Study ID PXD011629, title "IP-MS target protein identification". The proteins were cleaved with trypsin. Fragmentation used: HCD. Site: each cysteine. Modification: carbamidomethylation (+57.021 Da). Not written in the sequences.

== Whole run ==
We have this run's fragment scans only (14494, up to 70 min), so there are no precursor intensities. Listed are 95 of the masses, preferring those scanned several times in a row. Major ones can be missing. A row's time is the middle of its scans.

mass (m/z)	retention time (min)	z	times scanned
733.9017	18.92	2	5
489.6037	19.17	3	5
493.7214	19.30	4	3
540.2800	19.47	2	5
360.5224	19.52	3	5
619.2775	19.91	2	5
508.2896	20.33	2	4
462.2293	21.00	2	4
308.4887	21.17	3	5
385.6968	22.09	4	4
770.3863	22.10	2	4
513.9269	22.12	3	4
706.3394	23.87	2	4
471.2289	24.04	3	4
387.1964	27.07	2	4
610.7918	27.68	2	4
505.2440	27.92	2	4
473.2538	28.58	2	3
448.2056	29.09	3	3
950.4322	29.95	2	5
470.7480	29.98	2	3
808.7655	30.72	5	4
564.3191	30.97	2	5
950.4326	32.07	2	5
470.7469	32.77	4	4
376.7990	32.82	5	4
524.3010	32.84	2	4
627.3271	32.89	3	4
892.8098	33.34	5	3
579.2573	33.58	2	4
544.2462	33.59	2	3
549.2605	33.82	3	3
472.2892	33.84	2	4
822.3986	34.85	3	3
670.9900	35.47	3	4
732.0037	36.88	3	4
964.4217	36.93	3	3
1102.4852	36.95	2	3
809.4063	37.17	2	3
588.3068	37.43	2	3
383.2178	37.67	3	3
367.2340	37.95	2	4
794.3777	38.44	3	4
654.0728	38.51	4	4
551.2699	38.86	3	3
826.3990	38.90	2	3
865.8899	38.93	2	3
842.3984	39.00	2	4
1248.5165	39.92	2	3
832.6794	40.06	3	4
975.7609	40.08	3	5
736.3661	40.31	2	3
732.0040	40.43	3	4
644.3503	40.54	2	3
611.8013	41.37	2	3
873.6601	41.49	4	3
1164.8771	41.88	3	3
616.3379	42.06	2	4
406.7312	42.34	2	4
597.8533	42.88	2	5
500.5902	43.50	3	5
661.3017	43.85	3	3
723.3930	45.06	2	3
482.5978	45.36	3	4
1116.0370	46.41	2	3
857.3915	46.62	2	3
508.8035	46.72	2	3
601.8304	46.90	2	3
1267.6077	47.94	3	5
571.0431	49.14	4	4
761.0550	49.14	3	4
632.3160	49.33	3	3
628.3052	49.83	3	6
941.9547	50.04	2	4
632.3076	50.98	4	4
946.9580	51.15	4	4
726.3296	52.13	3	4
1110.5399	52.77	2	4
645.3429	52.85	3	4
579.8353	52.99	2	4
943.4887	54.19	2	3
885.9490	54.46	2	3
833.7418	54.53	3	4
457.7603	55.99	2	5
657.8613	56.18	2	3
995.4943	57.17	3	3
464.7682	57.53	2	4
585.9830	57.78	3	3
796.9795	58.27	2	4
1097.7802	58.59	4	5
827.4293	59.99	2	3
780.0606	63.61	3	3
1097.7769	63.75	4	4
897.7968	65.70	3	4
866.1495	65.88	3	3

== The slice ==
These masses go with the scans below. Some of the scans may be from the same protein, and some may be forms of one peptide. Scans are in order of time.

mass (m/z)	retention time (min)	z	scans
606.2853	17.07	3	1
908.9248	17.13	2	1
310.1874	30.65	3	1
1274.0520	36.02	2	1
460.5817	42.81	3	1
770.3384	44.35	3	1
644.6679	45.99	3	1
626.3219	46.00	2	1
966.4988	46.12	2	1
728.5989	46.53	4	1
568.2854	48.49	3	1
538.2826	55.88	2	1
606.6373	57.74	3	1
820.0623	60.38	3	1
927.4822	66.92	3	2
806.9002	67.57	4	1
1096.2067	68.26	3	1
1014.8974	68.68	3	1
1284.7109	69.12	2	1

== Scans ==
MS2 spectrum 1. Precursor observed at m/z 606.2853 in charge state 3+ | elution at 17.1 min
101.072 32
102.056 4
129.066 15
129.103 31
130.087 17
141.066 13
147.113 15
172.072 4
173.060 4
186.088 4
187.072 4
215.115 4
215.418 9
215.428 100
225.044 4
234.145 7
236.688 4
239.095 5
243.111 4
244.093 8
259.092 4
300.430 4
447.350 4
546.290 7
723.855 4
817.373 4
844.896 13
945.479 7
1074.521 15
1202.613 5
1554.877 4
Suggested sequence: GAGGEENKENERPSAGSK
Estimated confidence: secure
From: Signal recognition particle subunit SRP68 (SRP68, Q9UHB9, Homo sapiens)
Peak annotations:
ion	m/z
y1	147.113
y2	234.145
y6	546.290
y9	945.479
y10	1074.521
y11	1202.613
y16^2	844.896
b2	129.066
b3	186.088
b4	243.111
y1-H2O	129.103
y1-NH3	130.087
a2	101.072
a4	215.115
internal GGE	244.093
immonium E	102.056

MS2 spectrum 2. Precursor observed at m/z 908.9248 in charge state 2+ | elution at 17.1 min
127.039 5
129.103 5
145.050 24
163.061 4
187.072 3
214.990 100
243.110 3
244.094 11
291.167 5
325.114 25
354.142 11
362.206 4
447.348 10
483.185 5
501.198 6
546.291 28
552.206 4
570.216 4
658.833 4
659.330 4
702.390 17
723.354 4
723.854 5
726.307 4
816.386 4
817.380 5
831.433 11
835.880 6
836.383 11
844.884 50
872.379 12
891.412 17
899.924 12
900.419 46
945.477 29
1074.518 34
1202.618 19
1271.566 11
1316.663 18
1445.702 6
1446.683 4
Same neutral mass as scan 1, at another charge and at about the same time. Recurring here: that scan's b4, y6, y9, y10 and y11.
Suggested sequence: GAGGEENKENERPSAGSK
Estimated confidence: secure
From: Signal recognition particle subunit SRP68 (SRP68, Q9UHB9, Homo sapiens)
Peak annotations:
ion	m/z
y3	291.167
y4	362.206
y6	546.291
y7	702.390
y8	831.433
y9	945.477
y10	1074.518
y11	1202.618
y12	1316.663
y12^2	658.833
y13	1445.702
y13^2	723.354
y15^2	816.386
b4	243.110
b6	501.198
b9	872.379
b12	1271.566
b17^2	835.880
y1-H2O	129.103
y16-NH3^2	836.383
b5-H2O	354.142
b6-H2O	483.185
b8-NH3	726.307
precursor-H2O^2	899.924
precursor-NH3^2	900.419
internal GE	187.072
internal EN	244.094
y12^2 isotope	659.330
y13^2 isotope	723.854

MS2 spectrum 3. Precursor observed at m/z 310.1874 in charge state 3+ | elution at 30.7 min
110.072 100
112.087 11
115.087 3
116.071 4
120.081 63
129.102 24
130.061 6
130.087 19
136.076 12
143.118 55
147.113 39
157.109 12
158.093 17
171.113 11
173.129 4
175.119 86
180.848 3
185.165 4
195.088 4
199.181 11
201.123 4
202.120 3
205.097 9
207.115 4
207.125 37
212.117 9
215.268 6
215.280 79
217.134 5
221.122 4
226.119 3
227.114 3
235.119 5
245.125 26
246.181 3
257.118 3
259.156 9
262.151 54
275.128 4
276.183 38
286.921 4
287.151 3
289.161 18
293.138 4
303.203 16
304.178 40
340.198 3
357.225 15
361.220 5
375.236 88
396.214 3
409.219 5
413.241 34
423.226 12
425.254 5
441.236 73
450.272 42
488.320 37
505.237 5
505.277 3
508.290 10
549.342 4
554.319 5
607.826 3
Suggested sequence: RFHLLSR
Estimated confidence: secure
From: Signal recognition particle subunit SRP68 (SRP68, Q9UHB9, Homo sapiens)
Peak annotations:
ion	m/z
y1	175.119
y2	262.151
y3	375.236
y4	488.320
b2	304.178
b3	441.236
b3^2	221.122
b4	554.319
y1-H2O	157.109
y1-NH3	158.093
y2-NH3	245.125
y3-H2O	357.225
b2-NH3	287.151
b3-H2O	423.226
b3-H2O^2	212.117
a2	276.183
a3	413.241
internal LS-CO	173.129
internal LS	201.123
immonium H	110.072
immonium R-NH3	112.087
immonium F	120.081

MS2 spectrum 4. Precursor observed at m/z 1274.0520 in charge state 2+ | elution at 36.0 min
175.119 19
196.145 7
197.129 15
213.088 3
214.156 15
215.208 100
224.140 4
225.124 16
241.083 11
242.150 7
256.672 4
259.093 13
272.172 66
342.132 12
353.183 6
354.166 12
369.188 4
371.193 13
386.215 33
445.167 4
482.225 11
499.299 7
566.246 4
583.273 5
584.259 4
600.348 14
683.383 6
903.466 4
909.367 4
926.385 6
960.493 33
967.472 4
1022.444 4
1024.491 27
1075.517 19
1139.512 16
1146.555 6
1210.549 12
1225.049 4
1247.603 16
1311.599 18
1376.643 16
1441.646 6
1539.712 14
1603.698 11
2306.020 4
Suggested sequence: QLEETNNDYETADGGYM(+15.99)TLNPR
Estimated confidence: secure
From: Low affinity immunoglobulin gamma Fc region receptor II-a (FCGR2A, P12318, Homo sapiens)
Peak annotations:
ion	m/z
y1	175.119
y2	272.172
y3	386.215
y4	499.299
y5	600.348
y8	967.472
y9	1024.491
y10	1139.512
y11	1210.549
y12	1311.599
y14	1603.698
b2	242.150
b3	371.193
y3-NH3	369.188
y6-CH4SO	683.383
y8-CH4SO	903.466
y9-CH4SO	960.493
y10-CH4SO	1075.517
y11-CH4SO	1146.555
y12-CH4SO	1247.603
y13-CH4SO	1376.643
y14-CH4SO	1539.712
b2-H2O	224.140
b2-NH3	225.124
b3-H2O	353.183
b3-NH3	354.166
b4-H2O	482.225
b5-H2O	583.273
b5-NH3	584.259
b8-H2O	926.385
a2	214.156
internal EE-H2O	241.083
internal EE	259.093
internal TNND	445.167

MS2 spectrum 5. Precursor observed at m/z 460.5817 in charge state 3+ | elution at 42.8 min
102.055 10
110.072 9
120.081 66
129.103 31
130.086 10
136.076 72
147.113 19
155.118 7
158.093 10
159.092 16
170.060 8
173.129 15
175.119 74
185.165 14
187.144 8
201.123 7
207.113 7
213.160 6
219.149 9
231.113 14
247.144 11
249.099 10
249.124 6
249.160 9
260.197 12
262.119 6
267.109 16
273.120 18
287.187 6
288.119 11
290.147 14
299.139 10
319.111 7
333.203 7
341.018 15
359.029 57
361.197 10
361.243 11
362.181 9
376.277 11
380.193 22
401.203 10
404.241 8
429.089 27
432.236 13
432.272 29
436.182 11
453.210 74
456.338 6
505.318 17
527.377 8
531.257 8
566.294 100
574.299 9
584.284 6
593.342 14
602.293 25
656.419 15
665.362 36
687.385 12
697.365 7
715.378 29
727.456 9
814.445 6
Suggested sequence: KWSEALVLYDR
Estimated confidence: secure
From: Signal recognition particle subunit SRP68 (SRP68, Q9UHB9, Homo sapiens)
Peak annotations:
ion	m/z
y1	175.119
y2	290.147
y3	453.210
y4	566.294
y5	665.362
b2^2	158.093
b4	531.257
b5	602.293
b6	715.378
b7	814.445
y2-NH3	273.120
y3-NH3	436.182
b5-H2O	584.284
b6-H2O	697.365
a2	287.187
a5	574.299
a6	687.385
internal LV-CO	185.165
internal LV	213.160
internal SEA	288.119
internal SEAL	401.203
immonium E	102.055
immonium Y	136.076
immonium W	159.092

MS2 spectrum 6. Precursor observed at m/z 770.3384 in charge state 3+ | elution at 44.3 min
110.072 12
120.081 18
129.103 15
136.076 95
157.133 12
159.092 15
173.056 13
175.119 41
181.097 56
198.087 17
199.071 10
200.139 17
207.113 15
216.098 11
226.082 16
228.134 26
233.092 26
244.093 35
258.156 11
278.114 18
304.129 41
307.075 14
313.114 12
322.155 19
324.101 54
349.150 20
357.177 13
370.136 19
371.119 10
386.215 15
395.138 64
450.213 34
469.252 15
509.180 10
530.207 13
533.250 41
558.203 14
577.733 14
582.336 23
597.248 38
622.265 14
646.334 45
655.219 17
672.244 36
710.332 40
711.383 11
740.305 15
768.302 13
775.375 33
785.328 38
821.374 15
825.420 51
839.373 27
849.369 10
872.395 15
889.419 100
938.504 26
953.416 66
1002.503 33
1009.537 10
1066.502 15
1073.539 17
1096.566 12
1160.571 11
Suggested sequence: YCAYNIGDQSAINELM(+15.99)QM(+15.99)R
Estimated confidence: secure
From: Signal recognition particle subunit SRP68 (SRP68, Q9UHB9, Homo sapiens)
Peak annotations:
ion	m/z
y1	175.119
y2	322.155
y3	450.213
y4	597.248
y5	710.332
y6	839.373
y7	953.416
y8	1066.502
b2	324.101
b3	395.138
b4	558.203
b5	672.244
b6	785.328
y2-CH4SO	258.156
y3-CH4SO	386.215
y4-CH4SO	533.250
y5-CH4SO	646.334
y6-CH4SO	775.375
y7-CH4SO	889.419
y8-CH4SO	1002.503
y9-CH4SO	1073.539
y10-CH4SO	1160.571
b5-NH3	655.219
b6-NH3	768.302
a4	530.207
internal AYN	349.150
internal INE	357.177
internal CAYN	509.180
immonium Y	136.076

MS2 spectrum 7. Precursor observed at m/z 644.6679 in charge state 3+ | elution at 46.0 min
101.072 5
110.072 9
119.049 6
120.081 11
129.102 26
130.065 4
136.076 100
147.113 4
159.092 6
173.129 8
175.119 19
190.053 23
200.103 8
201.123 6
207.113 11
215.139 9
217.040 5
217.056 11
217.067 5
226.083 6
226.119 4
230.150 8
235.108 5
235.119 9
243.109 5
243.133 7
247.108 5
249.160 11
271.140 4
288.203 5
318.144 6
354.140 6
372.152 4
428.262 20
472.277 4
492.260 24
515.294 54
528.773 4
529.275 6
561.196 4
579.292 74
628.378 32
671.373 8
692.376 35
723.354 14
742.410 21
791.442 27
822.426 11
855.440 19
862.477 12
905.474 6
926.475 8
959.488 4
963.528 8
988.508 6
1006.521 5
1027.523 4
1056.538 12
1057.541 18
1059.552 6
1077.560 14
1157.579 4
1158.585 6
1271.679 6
Suggested sequence: TKLEAQAYTAYLSGM(+15.99)LR
Estimated confidence: secure
From: Signal recognition particle subunit SRP68 (SRP68, Q9UHB9, Homo sapiens)
Peak annotations:
ion	m/z
y1	175.119
y2	288.203
y4	492.260
y5	579.292
y6	692.376
y7	855.440
y8	926.475
y9	1027.523
b2	230.150
b4	472.277
b6	671.373
b7	742.410
b8	905.474
b9	1006.521
b10	1077.560
y4-CH4SO	428.262
y5-CH4SO	515.294
y6-CH4SO	628.378
y7-CH4SO	791.442
y8-CH4SO	862.477
y9-CH4SO	963.528
b9-H2O	988.508
b10-H2O	1059.552
internal LS-CO	173.129
internal AQ	200.103
internal LS	201.123
internal AY-CO	207.113
internal LE-CO	215.139
internal AY	235.108
internal LE	243.133
internal AQA	271.140
immonium Q	101.072
immonium Y	136.076

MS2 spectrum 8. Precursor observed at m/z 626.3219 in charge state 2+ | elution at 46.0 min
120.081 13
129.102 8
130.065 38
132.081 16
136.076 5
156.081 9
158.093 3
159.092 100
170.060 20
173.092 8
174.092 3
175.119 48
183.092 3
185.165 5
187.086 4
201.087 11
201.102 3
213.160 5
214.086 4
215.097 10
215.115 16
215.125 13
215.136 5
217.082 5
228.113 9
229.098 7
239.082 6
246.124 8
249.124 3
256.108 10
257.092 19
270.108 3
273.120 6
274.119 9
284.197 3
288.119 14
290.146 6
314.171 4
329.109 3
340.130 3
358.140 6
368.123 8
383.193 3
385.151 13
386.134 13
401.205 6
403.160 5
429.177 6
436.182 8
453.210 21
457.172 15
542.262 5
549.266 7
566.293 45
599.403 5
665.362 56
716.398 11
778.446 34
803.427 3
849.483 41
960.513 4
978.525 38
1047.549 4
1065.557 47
Relative to scan 5, the neutral mass is about 128.09 Da lighter. Shared peaks include scan 5's y1, y2, y3, y4 and y5. Moved by the same mass: scan 5's b4 to 403.160 (b3 here).
Suggested sequence: WSEALVLYDR
Estimated confidence: secure
From: Signal recognition particle subunit SRP68 (SRP68, Q9UHB9, Homo sapiens)
Peak annotations:
ion	m/z
y1	175.119
y2	290.146
y3	453.210
y4	566.293
y5	665.362
y6	778.446
y7	849.483
y8	978.525
y9	1065.557
b2	274.119
b3	403.160
y1-NH3	158.093
y2-NH3	273.120
y3-NH3	436.182
y4-NH3	549.266
y8-H2O	960.513
y9-H2O	1047.549
b2-H2O	256.108
b3-H2O	385.151
a2	246.124
internal EA-CO	173.092
internal LV-CO	185.165
internal EA	201.087
internal LV	213.160
internal SE	217.082
internal SEA-H2O	270.108
internal ALV	284.197
internal SEA	288.119
internal EAL	314.171
internal SEAL	401.205
immonium Y	136.076
immonium W	159.092

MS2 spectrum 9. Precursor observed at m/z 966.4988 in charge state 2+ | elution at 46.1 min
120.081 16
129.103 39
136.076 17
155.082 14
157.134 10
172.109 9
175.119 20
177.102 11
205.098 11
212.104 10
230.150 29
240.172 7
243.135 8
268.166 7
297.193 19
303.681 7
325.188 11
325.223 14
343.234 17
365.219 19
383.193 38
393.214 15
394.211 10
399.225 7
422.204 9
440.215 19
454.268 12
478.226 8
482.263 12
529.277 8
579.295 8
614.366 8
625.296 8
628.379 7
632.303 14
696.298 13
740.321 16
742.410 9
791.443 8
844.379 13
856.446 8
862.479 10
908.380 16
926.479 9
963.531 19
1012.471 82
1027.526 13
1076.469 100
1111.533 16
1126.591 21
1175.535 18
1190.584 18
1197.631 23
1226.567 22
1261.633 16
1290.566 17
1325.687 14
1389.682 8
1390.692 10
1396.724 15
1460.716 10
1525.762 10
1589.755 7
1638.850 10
Same neutral mass as scan 7, in a different charge state and at about the same time. Recurring here: scan 7's b2, b7, y1, y5, y8 and y9.
Suggested sequence: TKLEAQAYTAYLSGM(+15.99)LR
Estimated confidence: secure
From: Signal recognition particle subunit SRP68 (SRP68, Q9UHB9, Homo sapiens)
Peak annotations:
ion	m/z
y1	175.119
y5	579.295
y8	926.479
y9	1027.526
y10	1190.584
y11	1261.633
y12	1389.682
y13	1460.716
y14	1589.755
b2	230.150
b3	343.234
b7	742.410
y6-CH4SO	628.379
y7-CH4SO	791.443
y8-CH4SO	862.479
y9-CH4SO	963.531
y10-CH4SO	1126.591
y11-CH4SO	1197.631
y12-CH4SO	1325.687
y13-CH4SO	1396.724
y14-CH4SO	1525.762
y15-CH4SO	1638.850
b3-H2O	325.223
b4-H2O	454.268
immonium Y	136.076
y12 isotope	1390.692
Probable second peptide in the scan: GFIGPGIDVPAPDM(+15.99)STGER, charge 2, m/z 966.46; its peaks: b2 205.098, b6 529.277, y6 696.298, y8 908.380, y10 1076.469, y11 1175.535, y12 1290.566

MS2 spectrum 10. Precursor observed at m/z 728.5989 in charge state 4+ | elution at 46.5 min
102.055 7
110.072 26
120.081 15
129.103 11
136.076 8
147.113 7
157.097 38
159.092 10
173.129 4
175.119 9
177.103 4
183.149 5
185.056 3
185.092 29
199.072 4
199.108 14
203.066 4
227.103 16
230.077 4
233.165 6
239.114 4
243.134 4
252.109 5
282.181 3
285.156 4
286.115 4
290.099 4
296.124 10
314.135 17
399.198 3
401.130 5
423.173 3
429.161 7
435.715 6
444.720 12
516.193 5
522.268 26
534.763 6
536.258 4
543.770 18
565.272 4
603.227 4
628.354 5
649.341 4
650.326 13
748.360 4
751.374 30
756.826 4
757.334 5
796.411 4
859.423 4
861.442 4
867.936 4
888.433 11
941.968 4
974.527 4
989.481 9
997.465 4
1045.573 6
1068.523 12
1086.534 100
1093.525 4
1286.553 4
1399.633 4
Suggested sequence: SPESDSIQWFHNGNLIPTHTQPSYR
Estimated confidence: secure
From: Low affinity immunoglobulin gamma Fc region receptor II-a (FCGR2A, P12318, Homo sapiens) (or a close relative)
Peak annotations:
ion	m/z
y1	175.119
y4	522.268
y5	650.326
y6	751.374
y7	888.433
y7^2	444.720
y8	989.481
y9	1086.534
y9^2	543.770
y15^2	867.936
b2	185.092
b3	314.135
b5	516.193
b6	603.227
y7-H2O^2	435.715
y9-H2O	1068.523
y9-H2O^2	534.763
y15-NH3^2	859.423
b3-H2O	296.124
a2	157.097
internal SD-H2O	185.056
internal PT	199.108
internal SD	203.066
internal PE	227.103
internal TH	239.114
internal HN	252.109
internal GNL	285.156
internal NGN	286.115
internal SDS	290.099
internal NGNL	399.198
internal HNGN	423.173
internal PESD	429.161
internal PTHTQ	565.272
immonium E	102.055
immonium H	110.072
immonium F	120.081
immonium Y	136.076
immonium W	159.092

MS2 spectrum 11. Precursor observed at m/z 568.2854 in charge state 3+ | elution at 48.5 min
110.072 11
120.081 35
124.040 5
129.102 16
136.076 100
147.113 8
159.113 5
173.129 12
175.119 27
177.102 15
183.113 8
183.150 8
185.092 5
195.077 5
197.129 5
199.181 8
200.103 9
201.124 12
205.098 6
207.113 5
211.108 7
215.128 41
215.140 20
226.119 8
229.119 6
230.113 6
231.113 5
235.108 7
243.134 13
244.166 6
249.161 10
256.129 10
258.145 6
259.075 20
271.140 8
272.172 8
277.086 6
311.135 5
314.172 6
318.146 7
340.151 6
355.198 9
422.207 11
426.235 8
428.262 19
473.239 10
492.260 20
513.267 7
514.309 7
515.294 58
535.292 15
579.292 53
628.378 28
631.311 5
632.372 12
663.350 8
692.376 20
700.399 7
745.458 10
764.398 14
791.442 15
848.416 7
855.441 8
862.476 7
Relative to scan 7, this peptide measures about 229.15 Da lighter. Shared peaks include scan 7's y1, y4, y5, y6 and y7. Moved by the same mass: scan 7's b4 to 243.134 (b2 here), b7 to 513.267 (b5 here), b10 to 848.416 (b8 here).
Suggested sequence: LEAQAYTAYLSGM(+15.99)LR
Estimated confidence: secure
From: Signal recognition particle subunit SRP68 (SRP68, Q9UHB9, Homo sapiens)
Peak annotations:
ion	m/z
y1	175.119
y4	492.260
y5	579.292
y6	692.376
y7	855.441
y11^2	631.311
b2	243.134
b3	314.172
b5	513.267
b8	848.416
y4-CH4SO	428.262
y5-CH4SO	515.294
y6-CH4SO	628.378
y7-CH4SO	791.442
y8-CH4SO	862.476
a2	215.140
internal LSG	258.145
internal AQA	271.140
internal GM(+15.99)L	318.146
immonium Y	136.076

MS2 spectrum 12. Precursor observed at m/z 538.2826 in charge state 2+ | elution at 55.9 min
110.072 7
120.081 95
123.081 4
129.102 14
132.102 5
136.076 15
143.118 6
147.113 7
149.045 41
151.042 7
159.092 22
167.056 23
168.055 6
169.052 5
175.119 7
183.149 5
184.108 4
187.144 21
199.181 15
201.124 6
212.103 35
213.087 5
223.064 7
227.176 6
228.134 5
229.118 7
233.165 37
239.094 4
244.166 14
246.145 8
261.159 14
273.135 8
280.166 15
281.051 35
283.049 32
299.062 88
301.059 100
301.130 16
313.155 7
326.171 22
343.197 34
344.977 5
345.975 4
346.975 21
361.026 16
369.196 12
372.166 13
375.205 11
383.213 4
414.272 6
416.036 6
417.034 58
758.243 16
Suggested sequence: FLNWATPNL
Estimated confidence: secure
From: Mitochondrial carnitine/acylcarnitine carrier protein (SLC25A20, O43772, Homo sapiens)
Peak annotations:
ion	m/z
y1	132.102
y2	246.145
y3	343.197
b2	261.159
b3	375.205
y2-H2O	228.134
y2-NH3	229.118
y3-NH3	326.171
a2	233.165
internal NWA	372.166
immonium F	120.081
immonium W	159.092

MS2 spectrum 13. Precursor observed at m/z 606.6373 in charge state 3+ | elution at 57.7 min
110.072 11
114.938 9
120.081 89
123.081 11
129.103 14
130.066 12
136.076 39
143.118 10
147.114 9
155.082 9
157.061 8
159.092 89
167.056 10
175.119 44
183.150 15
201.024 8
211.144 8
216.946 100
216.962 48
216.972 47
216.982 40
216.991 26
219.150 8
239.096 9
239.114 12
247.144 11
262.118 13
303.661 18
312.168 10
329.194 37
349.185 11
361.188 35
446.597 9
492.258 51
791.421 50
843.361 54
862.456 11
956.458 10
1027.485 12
Suggested sequence: THGFDGLDLAWLYPGR
Estimated confidence: probable
From: Chitinase-3-like protein 1 (CHI3L1, P36222, Homo sapiens)
Peak annotations:
ion	m/z
y1	175.119
y3	329.194
y4	492.258
y6	791.421
y7	862.456
b2	239.114
b8	843.361
b9	956.458
b10	1027.485
y3-NH3	312.168
internal PG	155.082
immonium H	110.072
immonium F	120.081
immonium Y	136.076
immonium W	159.092

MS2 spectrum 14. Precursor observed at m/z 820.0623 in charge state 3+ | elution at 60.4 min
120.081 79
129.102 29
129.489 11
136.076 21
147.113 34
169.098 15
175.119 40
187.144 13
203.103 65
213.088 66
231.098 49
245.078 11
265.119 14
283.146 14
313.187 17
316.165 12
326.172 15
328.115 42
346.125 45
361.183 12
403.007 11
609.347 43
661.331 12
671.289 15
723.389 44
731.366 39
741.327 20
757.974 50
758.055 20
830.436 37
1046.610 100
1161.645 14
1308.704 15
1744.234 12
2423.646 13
Suggested sequence: no confident match

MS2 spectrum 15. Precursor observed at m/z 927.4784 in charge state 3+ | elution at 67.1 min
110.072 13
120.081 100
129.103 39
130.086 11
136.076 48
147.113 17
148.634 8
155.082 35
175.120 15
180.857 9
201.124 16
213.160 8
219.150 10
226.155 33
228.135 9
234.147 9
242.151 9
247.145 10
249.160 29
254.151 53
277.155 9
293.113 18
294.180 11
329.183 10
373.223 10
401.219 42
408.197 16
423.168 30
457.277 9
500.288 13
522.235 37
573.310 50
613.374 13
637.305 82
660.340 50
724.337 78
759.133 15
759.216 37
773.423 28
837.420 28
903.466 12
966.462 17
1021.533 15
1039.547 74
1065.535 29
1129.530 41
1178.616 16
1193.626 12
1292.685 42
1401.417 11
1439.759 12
Suggested sequence: not identified

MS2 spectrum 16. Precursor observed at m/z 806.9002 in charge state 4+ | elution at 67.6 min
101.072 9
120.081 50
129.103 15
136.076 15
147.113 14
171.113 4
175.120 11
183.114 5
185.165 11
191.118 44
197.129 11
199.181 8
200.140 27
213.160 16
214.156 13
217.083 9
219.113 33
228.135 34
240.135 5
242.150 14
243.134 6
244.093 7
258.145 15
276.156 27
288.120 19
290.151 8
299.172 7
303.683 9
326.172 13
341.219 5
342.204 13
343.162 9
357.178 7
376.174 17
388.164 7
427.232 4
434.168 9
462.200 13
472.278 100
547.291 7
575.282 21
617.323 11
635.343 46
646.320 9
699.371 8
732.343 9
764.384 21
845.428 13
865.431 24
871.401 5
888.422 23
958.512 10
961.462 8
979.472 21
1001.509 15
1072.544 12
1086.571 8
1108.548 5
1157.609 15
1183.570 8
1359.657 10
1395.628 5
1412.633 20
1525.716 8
Suggested sequence: AFAGDIANQLATDAVQILGGN(+0.98)GFNTEYPVEK
Estimated confidence: probable
From: Medium-chain specific acyl-CoA dehydrogenase, mitochondrial (ACADM, P11310, Homo sapiens)
Peak annotations:
ion	m/z
y1	147.113
y2	276.156
y4	472.278
y5	635.343
y6	764.384
y7	865.431
y8	979.472
y10	1183.570
y13	1412.633
y14	1525.716
b2	219.113
b3	290.151
b5	462.200
b6	575.282
b7	646.320
b9	888.422
b10	1001.509
b11	1072.544
b14	1359.657
y1-H2O	129.103
y2-H2O	258.145
y8-H2O	961.462
b9-NH3	871.401
a2	191.118
a6	547.291
internal AV	171.113
internal PV	197.129
internal VQ-CO	200.140
internal QL-CO	214.156
internal TD	217.083
internal VQ	228.135
internal QL	242.150
internal AGD	244.093
internal ATD	288.120
internal IAN	299.172
internal PVE	326.172
internal VQI	341.219
internal LGGN(+0.98)	343.162
internal AGDI	357.178
internal IANQ	427.232
internal N(+0.98)GFN	434.168
immonium Q	101.072
immonium F	120.081
immonium Y	136.076

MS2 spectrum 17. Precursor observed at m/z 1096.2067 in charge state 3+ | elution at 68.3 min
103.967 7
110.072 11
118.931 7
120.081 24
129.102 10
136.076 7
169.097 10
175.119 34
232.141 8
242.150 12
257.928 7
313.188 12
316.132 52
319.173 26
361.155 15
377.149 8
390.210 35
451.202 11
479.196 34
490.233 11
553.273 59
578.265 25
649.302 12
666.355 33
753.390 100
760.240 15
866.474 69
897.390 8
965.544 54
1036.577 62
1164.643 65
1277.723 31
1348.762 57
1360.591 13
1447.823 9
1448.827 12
Suggested sequence: unassigned

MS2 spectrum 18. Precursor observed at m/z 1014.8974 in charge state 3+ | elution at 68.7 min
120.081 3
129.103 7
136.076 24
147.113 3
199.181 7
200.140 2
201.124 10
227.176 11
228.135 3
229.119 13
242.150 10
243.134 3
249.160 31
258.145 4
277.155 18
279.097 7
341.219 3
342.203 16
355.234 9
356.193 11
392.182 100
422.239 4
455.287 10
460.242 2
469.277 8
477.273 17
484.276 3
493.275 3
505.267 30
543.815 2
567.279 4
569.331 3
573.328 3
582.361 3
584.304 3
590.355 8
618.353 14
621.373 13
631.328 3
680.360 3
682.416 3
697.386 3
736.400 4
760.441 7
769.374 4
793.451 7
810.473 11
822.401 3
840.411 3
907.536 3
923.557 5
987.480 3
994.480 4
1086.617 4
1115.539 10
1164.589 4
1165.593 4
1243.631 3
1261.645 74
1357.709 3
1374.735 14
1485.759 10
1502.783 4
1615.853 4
Suggested sequence: LYDIILQNLVELLQLPGLEEDKAFQK
Estimated confidence: secure
From: Signal recognition particle subunit SRP68 (SRP68, Q9UHB9, Homo sapiens)
Peak annotations:
ion	m/z
y1	147.113
y3	422.239
y4	493.275
y5	621.373
y6	736.400
y8	994.480
y10	1164.589
y11	1261.645
y11^2	631.328
y12	1374.735
y13	1502.783
y14	1615.853
b2	277.155
b3	392.182
b4	505.267
b5	618.353
b9	1086.617
y1-H2O	129.103
y2-NH3	258.145
y11-H2O	1243.631
y12-NH3	1357.709
y13-NH3	1485.759
a2	249.160
a4	477.273
a5	590.355
internal II-CO	199.181
internal KA	200.140
internal DI-CO	201.124
internal II	227.176
internal NL	228.135
internal DI	229.119
internal LQ	242.150
internal EL	243.134
internal YD	279.097
internal DII	342.203
internal ILQ	355.234
internal LQN	356.193
internal DIIL	455.287
internal ILQN	469.277
internal ELLQ	484.276
immonium F	120.081
immonium Y	136.076
y10 isotope	1165.593

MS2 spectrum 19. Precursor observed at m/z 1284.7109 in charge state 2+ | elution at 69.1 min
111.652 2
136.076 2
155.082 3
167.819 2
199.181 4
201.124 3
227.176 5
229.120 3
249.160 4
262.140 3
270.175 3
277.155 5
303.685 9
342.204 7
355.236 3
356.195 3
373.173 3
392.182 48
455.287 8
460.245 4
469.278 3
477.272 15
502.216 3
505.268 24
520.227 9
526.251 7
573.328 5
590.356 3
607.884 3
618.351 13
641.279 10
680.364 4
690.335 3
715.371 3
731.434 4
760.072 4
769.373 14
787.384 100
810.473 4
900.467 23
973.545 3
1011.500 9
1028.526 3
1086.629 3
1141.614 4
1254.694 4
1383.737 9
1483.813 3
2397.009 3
Relative to scan 18, this peptide measures about 474.26 Da lighter. Recurring here: scan 18's b2, b3, b4, b5 and b9. Shifted by that mass: that scan's y6 to 262.140 (y2 here), y8 to 520.227 (y4 here), y10 to 690.335 (y6 here), y11 to 787.384 (y7 here), y12 to 900.467 (y8 here).
Suggested sequence: LYDIILQNLVELLQLPGLEEDK
Estimated confidence: secure
From: Signal recognition particle subunit SRP68 (SRP68, Q9UHB9, Homo sapiens)
Peak annotations:
ion	m/z
y2	262.140
y4	520.227
y6	690.335
y7	787.384
y8	900.467
y9	1028.526
y10	1141.614
y11	1254.694
y12	1383.737
b2	277.155
b3	392.182
b4	505.268
b5	618.351
b6	731.434
b8	973.545
b9	1086.629
y3-H2O	373.173
y4-H2O	502.216
y7-H2O	769.373
y9-NH3	1011.500
a2	249.160
a4	477.272
a5	590.356
internal PG	155.082
internal II-CO	199.181
internal DI-CO	201.124
internal II	227.176
internal DI	229.120
internal DII	342.204
internal ILQ	355.236
internal LQN	356.195
internal DIIL	455.287
internal ILQN	469.278
internal PGLEE	526.251
internal PGLEED	641.279
immonium Y	136.076

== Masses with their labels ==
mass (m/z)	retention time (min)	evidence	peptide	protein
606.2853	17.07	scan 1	GAGGEENKENERPSAGSK	SRP68
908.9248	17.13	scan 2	GAGGEENKENERPSAGSK	SRP68
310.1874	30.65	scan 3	RFHLLSR	SRP68
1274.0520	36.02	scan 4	QLEETNNDYETADGGYM(+15.99)TLNPR	FCGR2A
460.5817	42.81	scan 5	KWSEALVLYDR	SRP68
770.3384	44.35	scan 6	YCAYNIGDQSAINELM(+15.99)QM(+15.99)R	SRP68
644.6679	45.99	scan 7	TKLEAQAYTAYLSGM(+15.99)LR	SRP68
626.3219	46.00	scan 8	WSEALVLYDR	SRP68
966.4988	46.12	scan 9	TKLEAQAYTAYLSGM(+15.99)LR	SRP68
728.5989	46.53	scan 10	SPESDSIQWFHNGNLIPTHTQPSYR	FCGR2A (or a close relative)
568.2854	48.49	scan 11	LEAQAYTAYLSGM(+15.99)LR	SRP68
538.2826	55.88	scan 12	FLNWATPNL	SLC25A20
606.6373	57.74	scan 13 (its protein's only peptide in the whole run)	THGFDGLDLAWLYPGR	CHI3L1 (rests on one peptide)
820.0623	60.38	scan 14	no label	-
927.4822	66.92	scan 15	no label	-
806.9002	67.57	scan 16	AFAGDIANQLATDAVQILGGN(+0.98)GFNTEYPVEK	ACADM
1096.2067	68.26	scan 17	no label	-
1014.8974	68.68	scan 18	LYDIILQNLVELLQLPGLEEDKAFQK	SRP68
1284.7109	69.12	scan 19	LYDIILQNLVELLQLPGLEEDK	SRP68

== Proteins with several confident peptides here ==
- Scans 1, 2, 3, 5, 6, 7, 8, 9, 11, 18 and 19: 9 peptides of Signal recognition particle subunit SRP68 (SRP68, Q9UHB9, Homo sapiens). These scans cover residues 32-49, 152-158, 182-198, 246-264, 427-452 and 478-488 of its 627 residues.
- Scans 4 and 10: 2 peptides of Low affinity immunoglobulin gamma Fc region receptor II-a (FCGR2A, P12318, Homo sapiens). These scans cover residues 67-91 and 273-294 of its 317 residues. 1 of the peptides could also come from a close relative.